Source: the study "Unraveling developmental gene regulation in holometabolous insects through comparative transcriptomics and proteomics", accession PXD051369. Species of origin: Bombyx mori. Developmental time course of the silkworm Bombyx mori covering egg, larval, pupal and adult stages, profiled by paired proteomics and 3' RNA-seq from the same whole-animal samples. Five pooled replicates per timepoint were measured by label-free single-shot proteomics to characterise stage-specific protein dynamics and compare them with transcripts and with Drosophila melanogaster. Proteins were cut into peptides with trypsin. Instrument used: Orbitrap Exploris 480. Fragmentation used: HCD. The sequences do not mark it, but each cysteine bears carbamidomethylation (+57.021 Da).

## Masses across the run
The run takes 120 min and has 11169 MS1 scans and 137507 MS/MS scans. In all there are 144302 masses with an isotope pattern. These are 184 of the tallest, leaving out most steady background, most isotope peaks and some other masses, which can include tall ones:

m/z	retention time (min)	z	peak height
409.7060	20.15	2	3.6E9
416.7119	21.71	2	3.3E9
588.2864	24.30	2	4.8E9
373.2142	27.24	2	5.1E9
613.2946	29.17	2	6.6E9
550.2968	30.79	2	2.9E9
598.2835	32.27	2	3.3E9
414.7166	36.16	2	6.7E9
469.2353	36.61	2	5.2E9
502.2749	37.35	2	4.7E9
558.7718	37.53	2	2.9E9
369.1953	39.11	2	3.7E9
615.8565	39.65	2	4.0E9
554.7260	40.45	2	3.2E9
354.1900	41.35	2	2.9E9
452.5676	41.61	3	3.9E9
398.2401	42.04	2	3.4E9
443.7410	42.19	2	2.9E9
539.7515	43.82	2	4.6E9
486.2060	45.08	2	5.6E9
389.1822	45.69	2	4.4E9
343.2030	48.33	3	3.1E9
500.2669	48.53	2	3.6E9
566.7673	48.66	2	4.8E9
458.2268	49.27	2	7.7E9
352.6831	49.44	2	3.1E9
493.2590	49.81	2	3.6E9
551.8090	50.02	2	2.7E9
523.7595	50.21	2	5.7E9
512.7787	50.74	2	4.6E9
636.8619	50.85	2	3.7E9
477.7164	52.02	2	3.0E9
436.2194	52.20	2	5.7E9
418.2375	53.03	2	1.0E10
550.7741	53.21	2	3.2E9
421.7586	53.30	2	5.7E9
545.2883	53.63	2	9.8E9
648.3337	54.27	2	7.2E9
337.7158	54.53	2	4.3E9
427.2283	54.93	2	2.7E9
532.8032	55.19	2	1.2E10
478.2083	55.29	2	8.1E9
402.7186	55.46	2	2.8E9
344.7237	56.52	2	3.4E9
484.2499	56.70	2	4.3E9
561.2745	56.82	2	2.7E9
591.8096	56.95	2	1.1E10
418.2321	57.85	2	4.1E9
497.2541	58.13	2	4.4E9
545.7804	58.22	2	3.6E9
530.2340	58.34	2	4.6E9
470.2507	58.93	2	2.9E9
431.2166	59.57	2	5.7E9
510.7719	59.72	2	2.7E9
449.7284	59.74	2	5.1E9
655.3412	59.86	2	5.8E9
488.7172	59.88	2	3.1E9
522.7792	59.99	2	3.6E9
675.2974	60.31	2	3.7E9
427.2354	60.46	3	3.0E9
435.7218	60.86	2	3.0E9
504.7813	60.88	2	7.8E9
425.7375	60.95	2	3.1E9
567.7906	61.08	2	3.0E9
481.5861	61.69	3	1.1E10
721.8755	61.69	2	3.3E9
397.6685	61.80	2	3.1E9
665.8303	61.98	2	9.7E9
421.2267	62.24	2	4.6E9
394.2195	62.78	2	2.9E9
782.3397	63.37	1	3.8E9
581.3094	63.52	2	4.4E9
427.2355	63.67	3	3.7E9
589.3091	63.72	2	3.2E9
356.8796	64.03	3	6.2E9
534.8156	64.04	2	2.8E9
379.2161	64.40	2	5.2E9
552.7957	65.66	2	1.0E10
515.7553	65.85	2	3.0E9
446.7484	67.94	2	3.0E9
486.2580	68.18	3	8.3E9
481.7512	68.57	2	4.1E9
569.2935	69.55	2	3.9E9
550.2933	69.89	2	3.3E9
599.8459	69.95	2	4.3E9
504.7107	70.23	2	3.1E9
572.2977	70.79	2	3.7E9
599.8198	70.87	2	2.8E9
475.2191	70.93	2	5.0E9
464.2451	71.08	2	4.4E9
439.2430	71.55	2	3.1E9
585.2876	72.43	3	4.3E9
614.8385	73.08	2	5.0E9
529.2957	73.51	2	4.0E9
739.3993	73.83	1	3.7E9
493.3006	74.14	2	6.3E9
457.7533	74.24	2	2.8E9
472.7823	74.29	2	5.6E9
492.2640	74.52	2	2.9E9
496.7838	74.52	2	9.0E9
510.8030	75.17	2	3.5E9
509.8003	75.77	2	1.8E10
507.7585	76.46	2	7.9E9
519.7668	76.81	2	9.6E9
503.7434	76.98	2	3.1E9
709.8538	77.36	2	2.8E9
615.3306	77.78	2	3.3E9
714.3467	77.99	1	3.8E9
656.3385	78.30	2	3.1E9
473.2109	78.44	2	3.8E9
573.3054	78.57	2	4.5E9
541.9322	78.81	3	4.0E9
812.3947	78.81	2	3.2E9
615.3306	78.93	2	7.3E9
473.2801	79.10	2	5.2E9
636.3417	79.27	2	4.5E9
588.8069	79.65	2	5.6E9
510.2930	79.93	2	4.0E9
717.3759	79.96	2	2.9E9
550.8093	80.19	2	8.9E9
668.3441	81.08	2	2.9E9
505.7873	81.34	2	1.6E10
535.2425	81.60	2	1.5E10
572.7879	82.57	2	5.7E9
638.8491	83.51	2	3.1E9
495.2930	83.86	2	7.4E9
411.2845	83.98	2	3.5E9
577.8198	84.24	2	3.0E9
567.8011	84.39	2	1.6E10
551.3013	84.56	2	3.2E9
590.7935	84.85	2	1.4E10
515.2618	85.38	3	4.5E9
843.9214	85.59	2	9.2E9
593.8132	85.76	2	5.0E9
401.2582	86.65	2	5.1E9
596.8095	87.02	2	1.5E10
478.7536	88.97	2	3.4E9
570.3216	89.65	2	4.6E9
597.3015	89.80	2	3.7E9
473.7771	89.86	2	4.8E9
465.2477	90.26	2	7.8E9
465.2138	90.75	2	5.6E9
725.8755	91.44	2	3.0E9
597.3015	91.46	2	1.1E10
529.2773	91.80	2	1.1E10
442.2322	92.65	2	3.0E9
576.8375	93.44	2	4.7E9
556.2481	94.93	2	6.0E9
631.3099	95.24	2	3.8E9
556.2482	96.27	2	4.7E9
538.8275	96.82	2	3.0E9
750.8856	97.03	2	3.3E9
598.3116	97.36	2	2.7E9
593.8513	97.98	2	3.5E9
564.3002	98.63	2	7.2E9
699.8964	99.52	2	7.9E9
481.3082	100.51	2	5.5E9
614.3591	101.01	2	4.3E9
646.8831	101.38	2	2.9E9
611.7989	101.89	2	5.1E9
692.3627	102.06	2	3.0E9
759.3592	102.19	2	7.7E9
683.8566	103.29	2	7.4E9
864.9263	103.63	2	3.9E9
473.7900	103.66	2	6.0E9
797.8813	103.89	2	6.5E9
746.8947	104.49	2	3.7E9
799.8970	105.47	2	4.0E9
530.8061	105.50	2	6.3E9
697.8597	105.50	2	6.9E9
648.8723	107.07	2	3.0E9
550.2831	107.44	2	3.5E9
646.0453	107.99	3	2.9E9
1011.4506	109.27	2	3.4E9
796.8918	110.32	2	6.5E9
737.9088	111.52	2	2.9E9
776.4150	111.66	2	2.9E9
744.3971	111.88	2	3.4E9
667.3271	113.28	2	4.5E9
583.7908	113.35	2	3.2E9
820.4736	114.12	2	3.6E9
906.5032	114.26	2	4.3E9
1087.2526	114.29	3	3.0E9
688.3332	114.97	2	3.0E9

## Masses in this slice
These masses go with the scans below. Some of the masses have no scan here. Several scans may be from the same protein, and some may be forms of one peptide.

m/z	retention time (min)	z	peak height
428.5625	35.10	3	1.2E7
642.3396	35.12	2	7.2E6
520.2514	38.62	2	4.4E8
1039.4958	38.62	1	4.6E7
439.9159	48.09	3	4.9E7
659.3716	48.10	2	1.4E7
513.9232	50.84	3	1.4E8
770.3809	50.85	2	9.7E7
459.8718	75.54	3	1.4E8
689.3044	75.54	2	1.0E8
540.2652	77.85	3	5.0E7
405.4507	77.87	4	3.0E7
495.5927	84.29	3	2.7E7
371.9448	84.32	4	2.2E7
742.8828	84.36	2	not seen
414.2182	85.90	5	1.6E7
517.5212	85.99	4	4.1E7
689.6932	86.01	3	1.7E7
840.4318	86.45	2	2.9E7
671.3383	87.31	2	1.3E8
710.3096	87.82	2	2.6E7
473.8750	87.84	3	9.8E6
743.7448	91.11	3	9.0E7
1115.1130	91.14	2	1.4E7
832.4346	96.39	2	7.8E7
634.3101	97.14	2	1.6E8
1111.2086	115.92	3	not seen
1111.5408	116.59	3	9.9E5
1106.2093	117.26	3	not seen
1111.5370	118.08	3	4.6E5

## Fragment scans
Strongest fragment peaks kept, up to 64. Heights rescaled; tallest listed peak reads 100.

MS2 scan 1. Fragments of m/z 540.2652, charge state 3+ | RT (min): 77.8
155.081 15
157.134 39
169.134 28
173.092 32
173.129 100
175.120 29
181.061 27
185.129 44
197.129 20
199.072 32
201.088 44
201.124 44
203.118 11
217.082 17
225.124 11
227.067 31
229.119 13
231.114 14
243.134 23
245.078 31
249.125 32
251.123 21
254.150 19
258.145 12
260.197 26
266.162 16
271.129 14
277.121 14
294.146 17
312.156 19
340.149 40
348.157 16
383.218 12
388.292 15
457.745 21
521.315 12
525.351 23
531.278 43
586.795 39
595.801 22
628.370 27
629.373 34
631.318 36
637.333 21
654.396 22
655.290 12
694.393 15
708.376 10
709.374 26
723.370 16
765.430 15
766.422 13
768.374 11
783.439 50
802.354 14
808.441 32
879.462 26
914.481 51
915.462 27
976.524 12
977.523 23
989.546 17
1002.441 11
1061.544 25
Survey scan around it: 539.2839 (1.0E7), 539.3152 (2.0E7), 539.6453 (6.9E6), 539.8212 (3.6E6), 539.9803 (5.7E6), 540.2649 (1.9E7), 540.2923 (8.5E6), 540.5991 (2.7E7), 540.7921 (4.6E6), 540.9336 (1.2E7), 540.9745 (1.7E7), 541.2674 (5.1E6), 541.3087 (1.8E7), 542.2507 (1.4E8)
Candidates:
1) EDLAEFMEEHKIK - 99%
Fragment annotation: a2 at 217.08 | b2-H2O at 227.07 | b2 at 245.08 | y2 at 260.20 | b3-H2O at 340.15 | AEF internal at 348.16 | y6-H2O^2+ at 383.22 | y3 at 388.29 | y7^2+ at 457.75 | y4 at 525.35 | y8^2+ at 531.28 | y9-H2O^2+ at 586.80 | y9^2+ at 595.80 | y10^2+ at 631.32 | y5 at 654.40 | y6-H2O at 765.43 | y6 at 783.44 | y7 at 914.48 | y8 at 1061.54

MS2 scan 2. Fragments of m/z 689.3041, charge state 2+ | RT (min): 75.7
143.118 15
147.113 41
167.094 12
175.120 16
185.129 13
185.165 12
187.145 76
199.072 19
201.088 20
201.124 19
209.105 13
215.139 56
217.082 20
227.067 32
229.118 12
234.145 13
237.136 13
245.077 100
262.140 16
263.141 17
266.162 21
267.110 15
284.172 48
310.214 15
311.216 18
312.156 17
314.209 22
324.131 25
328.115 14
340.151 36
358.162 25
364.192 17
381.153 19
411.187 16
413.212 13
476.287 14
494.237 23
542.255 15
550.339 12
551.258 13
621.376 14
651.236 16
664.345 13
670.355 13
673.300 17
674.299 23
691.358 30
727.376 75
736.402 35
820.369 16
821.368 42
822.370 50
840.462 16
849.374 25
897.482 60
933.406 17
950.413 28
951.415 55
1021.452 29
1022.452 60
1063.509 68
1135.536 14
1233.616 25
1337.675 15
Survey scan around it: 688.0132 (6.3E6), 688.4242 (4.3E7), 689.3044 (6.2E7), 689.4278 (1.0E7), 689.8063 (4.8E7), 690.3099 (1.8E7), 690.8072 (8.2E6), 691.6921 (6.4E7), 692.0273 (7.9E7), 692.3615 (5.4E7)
Compared with scan 1, the neutral mass is about 241.18 Da lighter. Recurring here: scan 1's b2. Moved by the same mass: that scan's y3 to 147.11 (y1 here), y4 to 284.17 (y2 here), y5 to 413.21 (y3 here), y6 to 542.26 (y4 here), y7 to 673.30 (y5 here).
Candidates:
1) EDLAEFMEEHK - 99%
Fragment annotation: y1 at 147.11 | a2 at 217.08 | b2-H2O at 227.07 | b2 at 245.08 | y2-H2O at 266.16 | y2 at 284.17 | b3-H2O at 340.15 | b3 at 358.16 | b4-H2O at 411.19 | y3 at 413.21 | y4 at 542.26 | y5 at 673.30 | y6 at 820.37

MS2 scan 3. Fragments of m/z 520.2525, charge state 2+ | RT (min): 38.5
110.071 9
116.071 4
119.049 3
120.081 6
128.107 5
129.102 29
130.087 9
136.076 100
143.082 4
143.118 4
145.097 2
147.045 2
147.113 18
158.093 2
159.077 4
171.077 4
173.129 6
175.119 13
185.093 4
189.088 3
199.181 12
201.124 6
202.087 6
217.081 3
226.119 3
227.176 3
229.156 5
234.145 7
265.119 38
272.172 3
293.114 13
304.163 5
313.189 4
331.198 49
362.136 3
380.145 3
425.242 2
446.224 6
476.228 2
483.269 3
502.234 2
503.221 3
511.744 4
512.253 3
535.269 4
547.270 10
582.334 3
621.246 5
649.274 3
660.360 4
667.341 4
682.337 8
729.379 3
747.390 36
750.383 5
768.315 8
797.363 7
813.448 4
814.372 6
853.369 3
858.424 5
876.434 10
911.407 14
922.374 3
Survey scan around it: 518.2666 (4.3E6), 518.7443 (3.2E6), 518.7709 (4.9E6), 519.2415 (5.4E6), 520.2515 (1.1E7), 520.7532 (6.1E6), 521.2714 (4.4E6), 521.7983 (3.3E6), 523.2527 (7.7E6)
Candidates:
1) YESLTDPSK - 99%
Fragment annotation: y1-H2O at 129.10 | y1-NH3 at 130.09 | imm. Y at 136.08 | y1 at 147.11 | SL-CO internal at 173.13 | PS internal at 185.09 | ES-CO internal at 189.09 | SL internal at 201.12 | ES internal at 217.08 | y2 at 234.15 | a2 at 265.12 | b2 at 293.11 | y3-H2O at 313.19 | y3 at 331.20 | b3-H2O at 362.14 | b3 at 380.15 | y4 at 446.22 | p-NH3^2+ at 511.74 | y5 at 547.27 | y6 at 660.36 | y7-H2O at 729.38 | y7 at 747.39 | y8-H2O at 858.42 | y8 at 876.43

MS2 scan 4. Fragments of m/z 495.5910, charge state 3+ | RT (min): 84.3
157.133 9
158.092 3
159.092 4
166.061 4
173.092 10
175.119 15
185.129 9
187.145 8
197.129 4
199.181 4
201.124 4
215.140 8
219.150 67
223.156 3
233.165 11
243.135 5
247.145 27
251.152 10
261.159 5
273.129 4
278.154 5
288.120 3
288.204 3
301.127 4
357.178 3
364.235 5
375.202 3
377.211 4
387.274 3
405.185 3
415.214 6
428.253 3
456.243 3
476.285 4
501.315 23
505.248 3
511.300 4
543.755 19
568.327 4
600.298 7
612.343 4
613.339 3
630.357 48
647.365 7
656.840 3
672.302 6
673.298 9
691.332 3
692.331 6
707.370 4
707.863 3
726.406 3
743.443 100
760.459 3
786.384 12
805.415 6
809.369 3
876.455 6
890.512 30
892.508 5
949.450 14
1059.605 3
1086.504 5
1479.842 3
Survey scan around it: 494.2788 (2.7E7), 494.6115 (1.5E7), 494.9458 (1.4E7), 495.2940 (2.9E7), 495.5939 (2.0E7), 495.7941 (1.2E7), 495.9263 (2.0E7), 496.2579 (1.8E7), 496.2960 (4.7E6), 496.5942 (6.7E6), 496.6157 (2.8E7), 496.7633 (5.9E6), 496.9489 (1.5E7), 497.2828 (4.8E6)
Candidates:
1) ATLLHYLEEHMK - 99%
Fragment annotation: b2 at 173.09 | y2 at 278.15 | y3 at 415.21 | y8^2+ at 543.76 | y9^2+ at 600.30 | y10^2+ at 656.84 | y5 at 673.30 | y11^2+ at 707.37 | y6 at 786.38 | y7 at 949.45 | y8 at 1086.50
Looks chimeric with: VFLENVIR [z=2] - y1 at 175.12 | b2 at 247.15 | y2 at 288.20 | y3 at 387.27 | y4 at 501.32 | y5 at 630.36 | y6 at 743.44 | y7 at 890.51

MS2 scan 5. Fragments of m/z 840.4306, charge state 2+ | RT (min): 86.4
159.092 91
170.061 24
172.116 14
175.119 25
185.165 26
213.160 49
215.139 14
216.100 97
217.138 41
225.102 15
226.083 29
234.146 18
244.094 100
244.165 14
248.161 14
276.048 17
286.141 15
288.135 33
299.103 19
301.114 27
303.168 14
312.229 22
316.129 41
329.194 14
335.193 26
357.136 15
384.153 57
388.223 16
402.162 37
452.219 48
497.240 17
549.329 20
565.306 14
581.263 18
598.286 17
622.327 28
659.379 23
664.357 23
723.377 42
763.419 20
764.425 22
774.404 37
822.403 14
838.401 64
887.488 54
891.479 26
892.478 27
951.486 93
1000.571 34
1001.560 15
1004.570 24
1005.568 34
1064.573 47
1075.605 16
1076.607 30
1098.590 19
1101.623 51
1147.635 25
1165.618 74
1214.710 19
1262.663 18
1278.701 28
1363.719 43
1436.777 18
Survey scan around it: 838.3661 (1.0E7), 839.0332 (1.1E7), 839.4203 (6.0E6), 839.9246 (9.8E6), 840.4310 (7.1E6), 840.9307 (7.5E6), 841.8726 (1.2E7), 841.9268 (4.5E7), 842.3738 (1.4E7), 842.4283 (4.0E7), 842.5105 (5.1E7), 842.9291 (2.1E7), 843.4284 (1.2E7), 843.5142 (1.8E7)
Candidates:
1) NEGTLTIIDTGIGM(+15.99)TK - 99%
Fragment annotation: TL internal at 215.14 | a2 at 216.10 | b2-H2O at 226.08 | b2 at 244.09 | y2 at 248.16 | b3 at 301.11 | b4-H2O at 384.15 | y4-CH4SO at 388.22 | b4 at 402.16 | y4 at 452.22 | b5-H2O at 497.24 | y5 at 565.31 | b6-H2O at 598.29 | y6 at 622.33 | y7-CH4SO at 659.38 | y7 at 723.38 | y15-H2O^2+ at 774.40 | y8 at 838.40 | y9-CH4SO at 887.49 | y9 at 951.49 | y10-CH4SO at 1000.57 | y10 at 1064.57 | y11-CH4SO at 1101.62 | y11 at 1165.62 | y12-CH4SO at 1214.71 | y12 at 1278.70 | y14 at 1436.78

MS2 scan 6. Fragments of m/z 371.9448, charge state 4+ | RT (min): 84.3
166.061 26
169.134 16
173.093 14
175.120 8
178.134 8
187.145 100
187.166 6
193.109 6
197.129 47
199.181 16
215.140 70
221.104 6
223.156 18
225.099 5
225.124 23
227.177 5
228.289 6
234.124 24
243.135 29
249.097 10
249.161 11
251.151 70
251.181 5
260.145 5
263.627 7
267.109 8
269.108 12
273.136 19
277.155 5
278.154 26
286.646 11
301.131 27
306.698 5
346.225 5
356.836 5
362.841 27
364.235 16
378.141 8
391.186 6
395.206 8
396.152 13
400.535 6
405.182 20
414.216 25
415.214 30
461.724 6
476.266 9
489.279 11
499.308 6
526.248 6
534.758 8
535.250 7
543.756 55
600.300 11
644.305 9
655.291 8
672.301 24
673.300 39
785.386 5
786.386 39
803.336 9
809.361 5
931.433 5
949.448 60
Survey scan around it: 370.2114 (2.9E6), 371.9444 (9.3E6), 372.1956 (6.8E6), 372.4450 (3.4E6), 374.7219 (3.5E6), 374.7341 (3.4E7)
Same neutral mass as scan 4, in a different charge state and at about the same time. Shared peaks include scan 4's b2, y2, y3, y5, y6, y7, y8^2+ and y9^2+.
Candidates:
1) ATLLHYLEEHMK - 99%
Fragment annotation: b2 at 173.09 | y2-H2O at 260.15 | y4-H2O^2+ at 263.63 | y2 at 278.15 | y8^3+ at 362.84 | LLH internal at 364.24 | EEH-H2O internal at 378.14 | EEH internal at 396.15 | y9^3+ at 400.54 | LHY internal at 414.22 | y3 at 415.21 | y4-H2O at 526.25 | y8-H2O^2+ at 534.76 | y8^2+ at 543.76 | y9^2+ at 600.30 | y5-H2O at 655.29 | y5 at 673.30 | y6 at 786.39 | y7-H2O at 931.43 | y7 at 949.45

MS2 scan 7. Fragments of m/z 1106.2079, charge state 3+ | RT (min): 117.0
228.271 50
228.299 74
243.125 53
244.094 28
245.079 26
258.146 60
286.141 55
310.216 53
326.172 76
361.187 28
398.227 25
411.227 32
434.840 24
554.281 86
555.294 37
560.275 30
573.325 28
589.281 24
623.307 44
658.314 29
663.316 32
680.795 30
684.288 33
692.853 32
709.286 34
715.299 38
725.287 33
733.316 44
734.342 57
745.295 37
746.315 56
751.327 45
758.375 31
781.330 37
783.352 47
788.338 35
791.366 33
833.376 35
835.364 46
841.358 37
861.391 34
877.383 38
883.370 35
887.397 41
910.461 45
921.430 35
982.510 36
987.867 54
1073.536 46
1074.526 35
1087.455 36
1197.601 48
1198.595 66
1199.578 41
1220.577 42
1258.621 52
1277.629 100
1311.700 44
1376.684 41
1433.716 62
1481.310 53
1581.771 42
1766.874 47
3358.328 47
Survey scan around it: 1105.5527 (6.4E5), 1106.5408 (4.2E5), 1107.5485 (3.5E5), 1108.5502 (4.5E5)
Candidates:
1) AFMEALQAGADISMIGQFGVGFYSSYLVADR with an M+2 precursor - 90%
Fragment annotation: y3 at 361.19 | y5 at 573.33 | b6 at 663.32 | b7 at 791.37 | y8 at 910.46 | y9 at 1073.54 | y22^2+ at 1198.60 | y10 at 1220.58 | y11 at 1277.63 | y12 at 1376.68 | y13 at 1433.72

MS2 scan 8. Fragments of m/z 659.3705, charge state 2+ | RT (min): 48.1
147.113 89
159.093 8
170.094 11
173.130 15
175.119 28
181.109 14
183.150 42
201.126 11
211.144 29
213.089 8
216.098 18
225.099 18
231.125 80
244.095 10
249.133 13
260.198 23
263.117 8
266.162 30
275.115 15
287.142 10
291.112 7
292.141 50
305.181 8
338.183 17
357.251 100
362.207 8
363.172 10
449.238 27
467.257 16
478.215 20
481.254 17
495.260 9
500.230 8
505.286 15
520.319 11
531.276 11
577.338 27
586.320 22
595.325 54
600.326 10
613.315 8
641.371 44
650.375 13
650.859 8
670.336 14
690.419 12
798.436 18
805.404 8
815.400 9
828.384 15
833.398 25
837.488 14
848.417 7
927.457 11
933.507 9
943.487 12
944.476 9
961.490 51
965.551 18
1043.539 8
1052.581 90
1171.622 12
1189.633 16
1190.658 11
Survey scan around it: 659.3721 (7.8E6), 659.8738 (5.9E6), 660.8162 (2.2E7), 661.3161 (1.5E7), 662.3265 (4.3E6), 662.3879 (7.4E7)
Candidates:
1) KHSQFIGYPIK - 99%
Fragment annotation: y1 at 147.11 | PI-CO internal at 183.15 | PI internal at 211.14 | SQ internal at 216.10 | HS internal at 225.10 | b2-NH3 at 249.13 | y2 at 260.20 | b2 at 266.16 | y3 at 357.25 | b6-H2O^2+ at 362.21 | b4 at 481.25 | HSQF internal at 500.23 | y4 at 520.32 | y5 at 577.34 | b10^2+ at 586.32 | y10^2+ at 595.33 | p-H2O^2+ at 650.38 | p-NH3^2+ at 650.86 | y6 at 690.42 | b7 at 798.44 | y7 at 837.49 | b8-H2O at 943.49 | b8-NH3 at 944.48 | b8 at 961.49 | y8 at 965.55 | y9 at 1052.58 | b10 at 1171.62 | y10 at 1189.63

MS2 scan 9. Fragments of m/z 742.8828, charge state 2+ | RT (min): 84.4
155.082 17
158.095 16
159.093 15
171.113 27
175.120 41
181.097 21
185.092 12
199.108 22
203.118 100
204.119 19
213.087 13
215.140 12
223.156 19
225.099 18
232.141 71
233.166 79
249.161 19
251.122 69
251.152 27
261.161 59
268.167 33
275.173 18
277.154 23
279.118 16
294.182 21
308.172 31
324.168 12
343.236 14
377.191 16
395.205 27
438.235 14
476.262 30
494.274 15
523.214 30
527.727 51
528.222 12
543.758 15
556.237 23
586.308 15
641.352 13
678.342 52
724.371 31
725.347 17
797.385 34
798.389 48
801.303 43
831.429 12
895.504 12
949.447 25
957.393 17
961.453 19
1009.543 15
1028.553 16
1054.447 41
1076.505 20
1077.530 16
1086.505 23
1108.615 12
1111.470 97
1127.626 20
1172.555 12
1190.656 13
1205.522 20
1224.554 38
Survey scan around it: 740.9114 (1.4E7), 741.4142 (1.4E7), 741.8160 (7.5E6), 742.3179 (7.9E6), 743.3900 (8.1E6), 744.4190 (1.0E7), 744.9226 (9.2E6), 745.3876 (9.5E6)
Same neutral mass as scan 4, in a different charge state and at about the same time. Shared peaks include that scan's y7, y8 and y8^2+.
Candidates:
1) ATLLHYLEEHMK - 60%
Fragment annotation: b2-H2O at 155.08 | b3-H2O at 268.17 | y8^2+ at 543.76 | y7 at 949.45 | y8 at 1086.51

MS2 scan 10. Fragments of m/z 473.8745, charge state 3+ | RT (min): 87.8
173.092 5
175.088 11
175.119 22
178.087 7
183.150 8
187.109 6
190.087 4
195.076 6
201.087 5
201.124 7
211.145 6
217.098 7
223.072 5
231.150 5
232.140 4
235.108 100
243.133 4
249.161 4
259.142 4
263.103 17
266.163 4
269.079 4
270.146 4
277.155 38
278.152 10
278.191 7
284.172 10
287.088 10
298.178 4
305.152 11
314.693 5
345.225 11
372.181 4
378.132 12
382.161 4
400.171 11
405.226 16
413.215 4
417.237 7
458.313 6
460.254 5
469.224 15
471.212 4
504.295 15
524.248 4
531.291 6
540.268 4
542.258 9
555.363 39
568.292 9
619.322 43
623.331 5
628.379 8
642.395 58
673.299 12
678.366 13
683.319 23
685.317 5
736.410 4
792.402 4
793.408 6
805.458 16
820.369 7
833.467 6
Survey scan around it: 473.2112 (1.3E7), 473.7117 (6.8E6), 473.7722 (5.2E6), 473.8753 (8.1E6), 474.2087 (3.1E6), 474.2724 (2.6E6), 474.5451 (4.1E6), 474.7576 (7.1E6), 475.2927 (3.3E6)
Candidates:
1) (+42.01)-EDLAEFMEEHK - 35%
Fragment annotation: y2-H2O at 266.16 | b2-H2O at 269.08 | y2 at 284.17 | b2 at 287.09 | a3 at 372.18 | b3-H2O at 382.16 | b3 at 400.17 | y3 at 413.22 | b4 at 471.21 | y4-H2O at 524.25 | y4 at 542.26 | y5 at 673.30 | y6 at 820.37

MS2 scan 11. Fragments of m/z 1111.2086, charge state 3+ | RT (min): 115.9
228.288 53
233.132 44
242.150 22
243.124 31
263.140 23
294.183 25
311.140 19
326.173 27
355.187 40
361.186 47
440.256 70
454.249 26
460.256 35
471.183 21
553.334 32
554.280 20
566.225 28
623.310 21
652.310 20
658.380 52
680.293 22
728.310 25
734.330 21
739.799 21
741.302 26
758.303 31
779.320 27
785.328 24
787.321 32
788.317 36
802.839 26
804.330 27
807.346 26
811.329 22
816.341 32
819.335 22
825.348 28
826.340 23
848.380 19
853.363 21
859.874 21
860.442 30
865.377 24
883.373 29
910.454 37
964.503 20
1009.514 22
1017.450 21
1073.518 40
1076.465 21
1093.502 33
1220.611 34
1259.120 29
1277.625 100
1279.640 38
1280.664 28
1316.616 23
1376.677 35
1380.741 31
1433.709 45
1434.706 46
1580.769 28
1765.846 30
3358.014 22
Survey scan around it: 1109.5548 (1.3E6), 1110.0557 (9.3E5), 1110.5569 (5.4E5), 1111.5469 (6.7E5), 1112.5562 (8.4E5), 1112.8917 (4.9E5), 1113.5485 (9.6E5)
Candidates:
1) AFM(+15.99)EALQAGADISMIGQFGVGFYSSYLVADR with an M+1 precursor - 85%
Fragment annotation: y3 at 361.19 | y4 at 460.26 | b5 at 566.23 | y8 at 910.45 | y9 at 1073.52 | y10 at 1220.61 | y11 at 1277.63 | y12 at 1376.68 | y13 at 1433.71 | y13 13C at 1434.71 | y14 at 1580.77 | y16 at 1765.85

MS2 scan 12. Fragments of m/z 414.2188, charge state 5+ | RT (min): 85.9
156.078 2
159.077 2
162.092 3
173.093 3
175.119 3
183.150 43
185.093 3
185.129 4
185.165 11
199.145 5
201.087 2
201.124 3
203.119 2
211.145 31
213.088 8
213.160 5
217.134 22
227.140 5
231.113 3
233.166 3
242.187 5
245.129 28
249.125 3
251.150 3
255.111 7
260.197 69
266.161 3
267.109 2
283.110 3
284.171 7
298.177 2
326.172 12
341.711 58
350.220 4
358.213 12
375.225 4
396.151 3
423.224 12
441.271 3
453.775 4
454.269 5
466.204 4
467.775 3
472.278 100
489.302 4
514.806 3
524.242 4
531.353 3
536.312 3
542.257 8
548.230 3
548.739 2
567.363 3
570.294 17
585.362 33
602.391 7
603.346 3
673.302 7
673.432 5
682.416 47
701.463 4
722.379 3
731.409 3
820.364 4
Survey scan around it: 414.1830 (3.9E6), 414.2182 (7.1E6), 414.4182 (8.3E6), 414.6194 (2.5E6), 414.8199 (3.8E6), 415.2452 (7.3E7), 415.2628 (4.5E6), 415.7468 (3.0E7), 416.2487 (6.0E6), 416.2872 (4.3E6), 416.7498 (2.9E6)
Compared with scan 2, the neutral mass is about 689.46 Da heavier. The peaks in common include that scan's y2, y4, y5 and y6.
Candidates:
1) IVLHVKEDLAEFMEEHK - 90%
Fragment annotation: a2 at 185.17 | b2 at 213.16 | y2-H2O at 266.16 | y2 at 284.17 | y7-H2O^2+ at 466.20 | b8^2+ at 467.78 | y4-H2O at 524.24 | y4 at 542.26 | y5 at 673.30 | b6-NH3 at 673.43 | y6 at 820.36

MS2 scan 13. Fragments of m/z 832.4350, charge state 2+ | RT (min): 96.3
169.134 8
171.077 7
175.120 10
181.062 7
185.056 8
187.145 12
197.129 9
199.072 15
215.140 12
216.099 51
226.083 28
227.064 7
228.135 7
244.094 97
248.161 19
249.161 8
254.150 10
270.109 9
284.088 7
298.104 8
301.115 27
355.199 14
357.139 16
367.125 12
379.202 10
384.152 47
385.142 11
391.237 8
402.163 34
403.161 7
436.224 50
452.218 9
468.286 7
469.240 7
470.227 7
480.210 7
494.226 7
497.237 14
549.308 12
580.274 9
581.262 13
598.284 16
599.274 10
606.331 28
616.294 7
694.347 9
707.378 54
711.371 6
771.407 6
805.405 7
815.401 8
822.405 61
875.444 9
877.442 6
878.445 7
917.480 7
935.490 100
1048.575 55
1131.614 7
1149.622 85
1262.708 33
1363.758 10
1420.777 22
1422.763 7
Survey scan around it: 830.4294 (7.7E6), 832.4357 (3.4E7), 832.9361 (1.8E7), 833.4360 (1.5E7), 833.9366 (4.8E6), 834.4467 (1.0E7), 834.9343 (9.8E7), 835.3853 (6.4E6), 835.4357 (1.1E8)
Against scan 5, this peptide measures about 15.99 Da lighter. Shared peaks include that scan's b2, b3, b4 and y2. Shifted by that mass: scan 5's y4 to 436.22, y5 to 549.31, y6 to 606.33, y7 to 707.38, y8 to 822.41.
Candidates:
1) NEGTLTIIDTGIGMTK - 99%
Fragment annotation: TL-CO internal at 187.15 | TL-H2O internal at 197.13 | TL internal at 215.14 | a2 at 216.10 | b2-H2O at 226.08 | b2-NH3 at 227.06 | GIG internal at 228.14 | b2 at 244.09 | y2 at 248.16 | b3-NH3 at 284.09 | b3 at 301.12 | y3 at 379.20 | b4-H2O at 384.15 | b4 at 402.16 | y4 at 436.22 | b5-H2O at 497.24 | y5 at 549.31 | b6-H2O at 598.28 | b6-NH3 at 599.27 | y6 at 606.33 | b6 at 616.29 | y7 at 707.38 | b7-H2O at 711.37 | y8 at 822.41 | y9-H2O at 917.48 | y9 at 935.49 | y10 at 1048.58 | y11-H2O at 1131.61 | y11 at 1149.62 | y12 at 1262.71 | y13 at 1363.76 | y14 at 1420.78

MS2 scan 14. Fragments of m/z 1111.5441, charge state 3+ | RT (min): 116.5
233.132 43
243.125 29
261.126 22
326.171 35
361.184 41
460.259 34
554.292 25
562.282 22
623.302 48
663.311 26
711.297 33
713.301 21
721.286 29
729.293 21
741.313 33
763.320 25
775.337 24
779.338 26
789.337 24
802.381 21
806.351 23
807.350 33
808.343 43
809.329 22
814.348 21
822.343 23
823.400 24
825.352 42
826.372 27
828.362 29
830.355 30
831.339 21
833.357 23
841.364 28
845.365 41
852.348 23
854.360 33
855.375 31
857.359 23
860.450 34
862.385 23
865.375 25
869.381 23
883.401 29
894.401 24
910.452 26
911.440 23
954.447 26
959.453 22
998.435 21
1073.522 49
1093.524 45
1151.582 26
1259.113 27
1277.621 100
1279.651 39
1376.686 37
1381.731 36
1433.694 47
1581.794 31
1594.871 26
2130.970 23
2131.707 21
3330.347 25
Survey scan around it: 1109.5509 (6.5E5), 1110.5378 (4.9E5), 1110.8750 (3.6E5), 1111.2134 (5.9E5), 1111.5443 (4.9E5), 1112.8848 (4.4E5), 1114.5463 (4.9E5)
Candidates:
1) AFMEALQAGADISM(+15.99)IGQFGVGFYSSYLVADR with an M+2 precursor - 80%
Fragment annotation: y3 at 361.18 | y4 at 460.26 | b6 at 663.31 | y8 at 910.45 | y9 at 1073.52 | y11 at 1277.62 | y12 at 1376.69 | y13 at 1433.69

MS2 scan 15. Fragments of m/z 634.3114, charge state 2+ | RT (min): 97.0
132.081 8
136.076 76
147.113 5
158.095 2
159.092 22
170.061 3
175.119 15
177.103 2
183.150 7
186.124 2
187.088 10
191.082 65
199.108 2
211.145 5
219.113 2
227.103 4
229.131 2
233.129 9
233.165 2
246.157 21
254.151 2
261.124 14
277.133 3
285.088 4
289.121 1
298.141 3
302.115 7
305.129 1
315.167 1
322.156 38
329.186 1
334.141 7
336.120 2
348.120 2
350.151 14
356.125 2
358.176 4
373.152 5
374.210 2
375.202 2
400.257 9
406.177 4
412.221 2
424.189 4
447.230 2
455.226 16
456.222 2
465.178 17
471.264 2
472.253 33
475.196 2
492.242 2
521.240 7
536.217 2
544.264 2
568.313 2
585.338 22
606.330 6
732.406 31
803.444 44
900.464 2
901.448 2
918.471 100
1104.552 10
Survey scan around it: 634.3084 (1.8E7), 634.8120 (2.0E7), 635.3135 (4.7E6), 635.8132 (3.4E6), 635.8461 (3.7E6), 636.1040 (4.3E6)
Candidates:
1) YWDAFLPEAR - 99%
Fragment annotation: imm. Y at 136.08 | y1-NH3 at 158.10 | imm. W at 159.09 | y1 at 175.12 | LP-CO internal at 183.15 | PE-CO internal at 199.11 | LP internal at 211.15 | AF internal at 219.11 | PE internal at 227.10 | y2-NH3 at 229.13 | y2 at 246.16 | PEA internal at 298.14 | WD internal at 302.12 | a2 at 322.16 | DAF internal at 334.14 | b2 at 350.15 | y3-NH3 at 358.18 | WDA internal at 373.15 | y3 at 375.20 | y4-NH3 at 455.23 | b3 at 465.18 | y4 at 472.25 | b4 at 536.22 | y9-NH3^2+ at 544.26 | y5-NH3 at 568.31 | y5 at 585.34 | y6 at 732.41 | y7 at 803.44 | y8-H2O at 900.46 | y8-NH3 at 901.45 | y8 at 918.47 | y9 at 1104.55

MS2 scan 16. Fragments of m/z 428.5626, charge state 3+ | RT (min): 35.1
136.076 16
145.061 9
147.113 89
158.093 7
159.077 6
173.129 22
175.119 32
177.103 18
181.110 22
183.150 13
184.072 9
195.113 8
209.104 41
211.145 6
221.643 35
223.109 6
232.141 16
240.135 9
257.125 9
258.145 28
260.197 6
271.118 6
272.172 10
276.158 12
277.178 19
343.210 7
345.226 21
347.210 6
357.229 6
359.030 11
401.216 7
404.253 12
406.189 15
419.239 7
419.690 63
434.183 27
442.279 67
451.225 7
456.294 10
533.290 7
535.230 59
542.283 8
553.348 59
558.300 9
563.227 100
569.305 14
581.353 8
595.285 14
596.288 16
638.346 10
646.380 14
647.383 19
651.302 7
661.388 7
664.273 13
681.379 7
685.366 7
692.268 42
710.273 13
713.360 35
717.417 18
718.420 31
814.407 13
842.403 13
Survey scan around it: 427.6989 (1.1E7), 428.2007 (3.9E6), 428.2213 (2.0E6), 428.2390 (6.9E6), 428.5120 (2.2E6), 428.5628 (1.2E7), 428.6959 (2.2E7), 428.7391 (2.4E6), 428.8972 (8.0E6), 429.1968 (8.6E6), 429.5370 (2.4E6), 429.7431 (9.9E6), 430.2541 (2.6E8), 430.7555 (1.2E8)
Candidates:
1) TVRPDSGEPLGR - 99%
Fragment annotation: y1-NH3 at 158.09 | a2 at 173.13 | y1 at 175.12 | y4^2+ at 221.64 | y2 at 232.14 | y3 at 345.23 | b3 at 357.23 | y4 at 442.28 | y10^2+ at 542.28 | b5 at 569.31 | a7 at 685.37 | b7 at 713.36 | a8 at 814.41 | b8 at 842.40

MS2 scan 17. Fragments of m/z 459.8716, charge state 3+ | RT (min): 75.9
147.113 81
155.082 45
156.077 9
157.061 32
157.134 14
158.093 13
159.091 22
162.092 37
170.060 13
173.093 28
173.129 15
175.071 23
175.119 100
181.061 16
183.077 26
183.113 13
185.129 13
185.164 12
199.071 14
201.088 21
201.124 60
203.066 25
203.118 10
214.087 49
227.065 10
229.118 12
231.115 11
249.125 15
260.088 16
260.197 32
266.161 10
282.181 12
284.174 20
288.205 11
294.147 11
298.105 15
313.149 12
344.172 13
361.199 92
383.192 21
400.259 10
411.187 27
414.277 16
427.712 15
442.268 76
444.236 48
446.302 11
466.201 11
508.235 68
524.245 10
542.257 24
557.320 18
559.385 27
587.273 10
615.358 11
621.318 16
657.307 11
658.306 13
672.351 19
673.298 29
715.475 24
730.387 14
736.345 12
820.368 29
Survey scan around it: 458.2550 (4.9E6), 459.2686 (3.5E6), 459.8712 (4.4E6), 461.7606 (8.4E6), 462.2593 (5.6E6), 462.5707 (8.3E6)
The same neutral mass as scan 2, at another charge and at about the same time. Recurring here: that scan's y1, y2, y4, y5 and y6.
Candidates:
1) EDLAEFMEEHK - 99%
Fragment annotation: y1 at 147.11 | b2-H2O at 227.07 | y2-H2O at 266.16 | y2 at 284.17 | b4-H2O at 411.19 | y7-H2O^2+ at 466.20 | y4-H2O at 524.25 | y4 at 542.26 | y5 at 673.30 | y6 at 820.37

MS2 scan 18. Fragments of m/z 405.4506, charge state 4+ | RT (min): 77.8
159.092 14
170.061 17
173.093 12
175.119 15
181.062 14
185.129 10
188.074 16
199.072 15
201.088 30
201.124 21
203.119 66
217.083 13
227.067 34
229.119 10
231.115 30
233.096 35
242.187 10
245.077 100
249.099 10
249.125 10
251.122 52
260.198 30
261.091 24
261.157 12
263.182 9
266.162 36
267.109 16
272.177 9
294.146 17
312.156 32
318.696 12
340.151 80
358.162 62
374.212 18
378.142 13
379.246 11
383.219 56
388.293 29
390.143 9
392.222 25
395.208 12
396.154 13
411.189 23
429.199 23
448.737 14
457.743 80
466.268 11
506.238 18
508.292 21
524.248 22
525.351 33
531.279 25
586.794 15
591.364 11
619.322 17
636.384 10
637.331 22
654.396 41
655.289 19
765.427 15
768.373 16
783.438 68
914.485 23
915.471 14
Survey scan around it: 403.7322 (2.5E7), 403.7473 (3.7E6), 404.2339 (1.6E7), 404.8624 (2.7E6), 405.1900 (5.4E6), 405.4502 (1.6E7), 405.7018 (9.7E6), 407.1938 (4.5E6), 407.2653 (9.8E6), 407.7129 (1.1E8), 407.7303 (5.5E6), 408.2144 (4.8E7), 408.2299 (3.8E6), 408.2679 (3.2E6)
Same neutral mass as scan 1, at another charge and at about the same time. The peaks in common include that scan's y2, y3, y4, y5, y6, y7, y7^2+ and y8^2+.
Candidates:
1) EDLAEFMEEHKIK - 99%
Fragment annotation: AE-CO internal at 173.09 | LA internal at 185.13 | AE internal at 201.09 | DL-CO internal at 201.12 | a2 at 217.08 | b2-H2O at 227.07 | DL internal at 229.12 | ME-CO internal at 233.10 | y2-H2O at 242.19 | b2 at 245.08 | EH-H2O internal at 249.10 | y2 at 260.20 | ME internal at 261.09 | y4^2+ at 263.18 | HK internal at 266.16 | EH internal at 267.11 | y5-H2O^2+ at 318.70 | b3-H2O at 340.15 | b3 at 358.16 | EEH-H2O internal at 378.14 | HKI internal at 379.25 | y6-H2O^2+ at 383.22 | y3 at 388.29 | y6^2+ at 392.22 | EEH internal at 396.15 | b4-H2O at 411.19 | b4 at 429.20 | y7-H2O^2+ at 448.74 | y7^2+ at 457.74 | EHKI internal at 508.29 | EEHK internal at 524.25 | y4 at 525.35 | y8^2+ at 531.28 | y9-H2O^2+ at 586.79 | y5-H2O at 636.38 | y5 at 654.40 | y6-H2O at 765.43 | y6 at 783.44 | y7 at 914.49

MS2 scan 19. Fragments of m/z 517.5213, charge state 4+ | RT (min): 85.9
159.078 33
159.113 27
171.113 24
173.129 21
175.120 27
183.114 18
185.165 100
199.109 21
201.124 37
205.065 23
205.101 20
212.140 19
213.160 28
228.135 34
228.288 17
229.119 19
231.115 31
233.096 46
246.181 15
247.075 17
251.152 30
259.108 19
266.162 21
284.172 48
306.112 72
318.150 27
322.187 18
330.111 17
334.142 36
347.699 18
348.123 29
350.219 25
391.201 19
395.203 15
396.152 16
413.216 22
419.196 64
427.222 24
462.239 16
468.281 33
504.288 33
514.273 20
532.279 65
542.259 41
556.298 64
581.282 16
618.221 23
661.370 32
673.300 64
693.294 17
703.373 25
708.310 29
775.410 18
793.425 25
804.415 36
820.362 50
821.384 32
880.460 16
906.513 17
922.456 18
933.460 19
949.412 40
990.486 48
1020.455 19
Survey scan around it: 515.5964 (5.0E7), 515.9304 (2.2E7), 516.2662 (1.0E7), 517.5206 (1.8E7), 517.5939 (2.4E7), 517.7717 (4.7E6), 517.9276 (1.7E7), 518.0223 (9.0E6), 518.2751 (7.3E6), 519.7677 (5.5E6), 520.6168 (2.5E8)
The same neutral mass as scan 12, at another charge and at about the same time. Shared peaks include that scan's b2, y2, y4, y5 and y6.
Candidates:
1) IVLHVKEDLAEFMEEHK - 99%
Fragment annotation: a2 at 185.17 | b2 at 213.16 | y2-H2O at 266.16 | y2 at 284.17 | VLH internal at 350.22 | y3-H2O at 395.20 | EEH internal at 396.15 | y3 at 413.22 | y4 at 542.26 | y14^3+ at 581.28 | y5 at 673.30 | y6 at 820.36 | y7 at 949.41 | y8 at 1020.46

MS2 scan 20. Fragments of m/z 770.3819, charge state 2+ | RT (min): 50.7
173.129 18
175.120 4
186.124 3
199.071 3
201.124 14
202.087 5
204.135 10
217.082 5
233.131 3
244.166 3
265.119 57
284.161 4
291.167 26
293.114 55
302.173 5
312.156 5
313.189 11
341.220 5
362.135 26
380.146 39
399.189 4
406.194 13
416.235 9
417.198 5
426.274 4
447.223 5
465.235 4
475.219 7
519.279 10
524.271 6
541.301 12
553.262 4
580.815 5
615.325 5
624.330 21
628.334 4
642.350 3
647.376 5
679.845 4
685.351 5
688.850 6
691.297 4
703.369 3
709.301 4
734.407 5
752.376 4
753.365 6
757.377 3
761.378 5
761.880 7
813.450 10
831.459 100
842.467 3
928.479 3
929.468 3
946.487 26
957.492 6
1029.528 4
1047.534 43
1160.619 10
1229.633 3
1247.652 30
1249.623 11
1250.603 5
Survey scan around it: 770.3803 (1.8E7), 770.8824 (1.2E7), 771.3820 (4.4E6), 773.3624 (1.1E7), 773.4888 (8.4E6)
Relative to scan 3, the neutral mass is about 500.26 Da heavier. Shared peaks include scan 3's b2 and b3. Moved by the same mass: that scan's y1 to 647.38 (y6 here), y2 to 734.41 (y7 here), y3 to 831.46 (y8 here), y4 to 946.49 (y9 here), y5 to 1047.53 (y10 here).
Candidates:
1) YESLTDPSKLDSGK - 99%
Fragment annotation: SL-CO internal at 173.13 | y2-H2O at 186.12 | ES-H2O internal at 199.07 | SL internal at 201.12 | y2 at 204.14 | ES internal at 217.08 | a2 at 265.12 | SLT-H2O internal at 284.16 | y3 at 291.17 | b2 at 293.11 | SLT internal at 302.17 | PSK internal at 313.19 | b3-H2O at 362.14 | b3 at 380.15 | y4 at 406.19 | y8^2+ at 416.24 | SLTD internal at 417.20 | PSKL internal at 426.27 | y9-NH3^2+ at 465.24 | b4-H2O at 475.22 | y5 at 519.28 | y10^2+ at 524.27 | PSKLD internal at 541.30 | y11^2+ at 580.82 | y12-H2O^2+ at 615.33 | y12^2+ at 624.33 | PSKLDS internal at 628.33 | y6 at 647.38 | y13-H2O^2+ at 679.85 | y13^2+ at 688.85 | b6-H2O at 691.30 | b6 at 709.30 | y7 at 734.41 | p-H2O^2+ at 761.38 | p-H2O^2+ 13C at 761.88 | y8-H2O at 813.45 | y8 at 831.46 | y9-H2O at 928.48 | y9-NH3 at 929.47 | y9 at 946.49 | y10-H2O at 1029.53 | y10 at 1047.53 | y11 at 1160.62 | y12-H2O at 1229.63 | y12 at 1247.65

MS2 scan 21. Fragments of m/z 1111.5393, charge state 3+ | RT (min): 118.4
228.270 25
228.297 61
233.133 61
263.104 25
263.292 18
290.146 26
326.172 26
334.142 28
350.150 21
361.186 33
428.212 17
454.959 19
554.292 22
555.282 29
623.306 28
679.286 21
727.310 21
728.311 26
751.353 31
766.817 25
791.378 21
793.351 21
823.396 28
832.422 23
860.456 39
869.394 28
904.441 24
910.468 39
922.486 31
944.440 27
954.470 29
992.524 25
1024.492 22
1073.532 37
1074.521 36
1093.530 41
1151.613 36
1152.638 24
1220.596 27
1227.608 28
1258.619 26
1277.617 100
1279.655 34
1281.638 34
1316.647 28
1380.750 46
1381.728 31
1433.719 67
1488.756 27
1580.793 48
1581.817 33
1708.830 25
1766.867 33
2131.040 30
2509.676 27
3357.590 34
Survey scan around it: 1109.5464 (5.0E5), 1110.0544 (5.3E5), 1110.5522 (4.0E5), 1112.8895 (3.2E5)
Candidates:
1) AFMEALQAGADISM(+15.99)IGQFGVGFYSSYLVADR with an M+2 precursor - 90%
Fragment annotation: y2 at 290.15 | b3 at 350.15 | y3 at 361.19 | b7 at 791.38 | y8 at 910.47 | y9 at 1073.53 | y10 at 1220.60 | y11 at 1277.62 | y13 at 1433.72 | y14 at 1580.79 | y15 at 1708.83

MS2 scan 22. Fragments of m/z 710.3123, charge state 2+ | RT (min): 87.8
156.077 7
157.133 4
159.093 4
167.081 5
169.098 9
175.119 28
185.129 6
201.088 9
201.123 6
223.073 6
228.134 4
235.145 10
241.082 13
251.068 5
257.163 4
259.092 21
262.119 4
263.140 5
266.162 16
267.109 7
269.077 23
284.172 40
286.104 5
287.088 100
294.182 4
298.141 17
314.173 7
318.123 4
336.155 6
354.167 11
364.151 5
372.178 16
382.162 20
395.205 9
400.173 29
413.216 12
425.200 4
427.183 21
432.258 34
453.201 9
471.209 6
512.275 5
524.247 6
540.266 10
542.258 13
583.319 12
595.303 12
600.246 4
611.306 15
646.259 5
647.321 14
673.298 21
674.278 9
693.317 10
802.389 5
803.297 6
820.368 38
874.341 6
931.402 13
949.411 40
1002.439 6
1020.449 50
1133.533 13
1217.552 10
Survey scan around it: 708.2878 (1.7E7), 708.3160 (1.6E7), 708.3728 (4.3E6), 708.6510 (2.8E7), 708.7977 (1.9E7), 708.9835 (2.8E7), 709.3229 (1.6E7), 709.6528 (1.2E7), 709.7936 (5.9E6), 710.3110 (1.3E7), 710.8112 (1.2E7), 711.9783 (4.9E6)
Against scan 2, this peptide measures about 42.02 Da heavier. Shared peaks include scan 2's y2, y3, y4, y5 and y6. Shifted by that mass: that scan's b2 to 287.09, b3 to 400.17.
Candidates:
1) (+42.01)-EDLAEFMEEHK - 85%
Fragment annotation: LA-CO internal at 157.13 | LA internal at 185.13 | AE internal at 201.09 | a2 at 259.09 | y2-H2O at 266.16 | EH internal at 267.11 | b2-H2O at 269.08 | y2 at 284.17 | b2 at 287.09 | LAE internal at 314.17 | a3 at 372.18 | b3-H2O at 382.16 | y3-H2O at 395.21 | b3 at 400.17 | y3 at 413.22 | b4-H2O at 453.20 | b4 at 471.21 | y4-H2O at 524.25 | y4 at 542.26 | y5 at 673.30 | y6 at 820.37 | y7-H2O at 931.40 | y7 at 949.41 | y8-H2O at 1002.44 | y8 at 1020.45 | y9 at 1133.53

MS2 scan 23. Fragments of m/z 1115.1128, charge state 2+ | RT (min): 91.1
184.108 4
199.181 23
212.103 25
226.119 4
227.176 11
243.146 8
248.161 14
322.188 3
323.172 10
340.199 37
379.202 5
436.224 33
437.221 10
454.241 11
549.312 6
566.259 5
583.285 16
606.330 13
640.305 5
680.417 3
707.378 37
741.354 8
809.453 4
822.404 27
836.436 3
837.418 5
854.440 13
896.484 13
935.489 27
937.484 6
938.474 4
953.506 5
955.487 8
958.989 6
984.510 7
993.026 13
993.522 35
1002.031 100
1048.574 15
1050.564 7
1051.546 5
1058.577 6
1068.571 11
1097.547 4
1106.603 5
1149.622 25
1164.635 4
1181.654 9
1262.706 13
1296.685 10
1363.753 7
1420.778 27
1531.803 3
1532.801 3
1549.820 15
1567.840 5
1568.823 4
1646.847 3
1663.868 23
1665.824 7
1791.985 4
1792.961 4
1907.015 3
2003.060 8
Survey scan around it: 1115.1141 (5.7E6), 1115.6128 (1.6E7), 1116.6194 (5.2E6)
Relative to scan 13, this peptide measures about 565.36 Da heavier. Recurring here: scan 13's y7, y8, y9, y10, y11, y12, y13 and y14. Shifted by that mass: that scan's b2 to 809.45 (b7 here), b6 to 1181.65 (b11 here).
Candidates:
1) IIPNKNEGTLTIIDTGIGMTK - 99%
Fragment annotation: PN-CO internal at 184.11 | a2 at 199.18 | PN internal at 212.10 | b2 at 227.18 | NK internal at 243.15 | y2 at 248.16 | PNK internal at 340.20 | y3 at 379.20 | y4 at 436.22 | PNKN internal at 454.24 | y5 at 549.31 | PNKNE internal at 583.29 | y6 at 606.33 | PNKNEG internal at 640.31 | b6 at 680.42 | y7 at 707.38 | b7 at 809.45 | y8 at 822.40 | y17^2+ at 896.48 | y9 at 935.49 | y18^2+ at 953.51 | y19-H2O^2+ at 993.03 | y19-NH3^2+ at 993.52 | y19^2+ at 1002.03 | y10 at 1048.57 | y20^2+ at 1058.58 | p-NH3^2+ at 1106.60 | y11 at 1149.62 | b11-NH3 at 1164.64 | b11 at 1181.65 | y12 at 1262.71 | y13 at 1363.75 | y14 at 1420.78 | y15-H2O at 1531.80 | y15-NH3 at 1532.80 | y15 at 1549.82 | y16-NH3 at 1646.85 | y16 at 1663.87 | y19 at 2003.06

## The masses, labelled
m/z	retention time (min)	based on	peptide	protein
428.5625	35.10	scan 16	TVRPDSGEPLGR	Hsp83
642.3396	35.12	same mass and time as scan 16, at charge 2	TVRPDSGEPLGR	Hsp83
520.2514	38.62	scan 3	YESLTDPSK	Hsp83
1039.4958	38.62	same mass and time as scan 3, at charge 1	YESLTDPSK	Hsp83
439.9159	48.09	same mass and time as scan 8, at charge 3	KHSQFIGYPIK	Hsp83
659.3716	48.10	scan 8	KHSQFIGYPIK	Hsp83
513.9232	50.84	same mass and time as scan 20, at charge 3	YESLTDPSKLDSGK	Hsp83
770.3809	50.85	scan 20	YESLTDPSKLDSGK	Hsp83
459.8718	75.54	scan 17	EDLAEFMEEHK	Hsp83
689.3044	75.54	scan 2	EDLAEFMEEHK	Hsp83
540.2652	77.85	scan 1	EDLAEFMEEHKIK	Hsp83
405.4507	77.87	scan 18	EDLAEFMEEHKIK	Hsp83
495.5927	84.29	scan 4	ATLLHYLEEHMK	PX domain-containing protein (A0A8R2C8T5)
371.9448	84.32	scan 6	ATLLHYLEEHMK	PX domain-containing protein (A0A8R2C8T5)
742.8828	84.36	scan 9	ATLLHYLEEHMK (uncertain)	PX domain-containing protein (A0A8R2C8T5), if the peptide is right
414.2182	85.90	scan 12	IVLHVKEDLAEFMEEHK	Hsp83
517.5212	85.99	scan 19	IVLHVKEDLAEFMEEHK	Hsp83
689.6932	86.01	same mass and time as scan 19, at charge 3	IVLHVKEDLAEFMEEHK	Hsp83
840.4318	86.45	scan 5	NEGTLTIIDTGIGM(+15.99)TK	Hsp83
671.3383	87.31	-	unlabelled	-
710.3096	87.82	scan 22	(+42.01)-EDLAEFMEEHK	Hsp83
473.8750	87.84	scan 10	(+42.01)-EDLAEFMEEHK (only a guess)	Hsp83, if the peptide is right
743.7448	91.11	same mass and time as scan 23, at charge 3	IIPNKNEGTLTIIDTGIGMTK	Hsp83
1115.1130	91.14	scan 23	IIPNKNEGTLTIIDTGIGMTK	Hsp83
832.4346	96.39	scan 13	NEGTLTIIDTGIGMTK	Hsp83
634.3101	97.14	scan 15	YWDAFLPEAR	PX domain-containing protein (A0A8R2C8T5)
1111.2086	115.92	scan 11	AFM(+15.99)EALQAGADISMIGQFGVGFYSSYLVADR with an M+1 precursor	Hsp83
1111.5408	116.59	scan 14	AFMEALQAGADISM(+15.99)IGQFGVGFYSSYLVADR with an M+2 precursor (uncertain)	Hsp83, if the peptide is right
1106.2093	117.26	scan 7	AFMEALQAGADISMIGQFGVGFYSSYLVADR with an M+2 precursor	Hsp83
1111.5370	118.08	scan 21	AFMEALQAGADISM(+15.99)IGQFGVGFYSSYLVADR with an M+2 precursor	Hsp83

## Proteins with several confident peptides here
- Scans 1, 2, 3, 5, 7, 8, 11, 12, 13, 16, 17, 18, 19, 20, 21, 22 and 23: 10 peptides of Heat shock protein 83 (Hsp83, Q9BLC5). These scans cover residues 56-69, 75-95, 112-142, 166-177, 181-199 and 204-214 of its 716 residues. Scans 10 and 14 may belong here too.
- Scans 4, 6 and 15: 2 peptides of PX domain-containing protein (A0A8R2C8T5). These scans cover residues 437-448 and 456-465 of its 468 residues. Scan 9 may belong here too.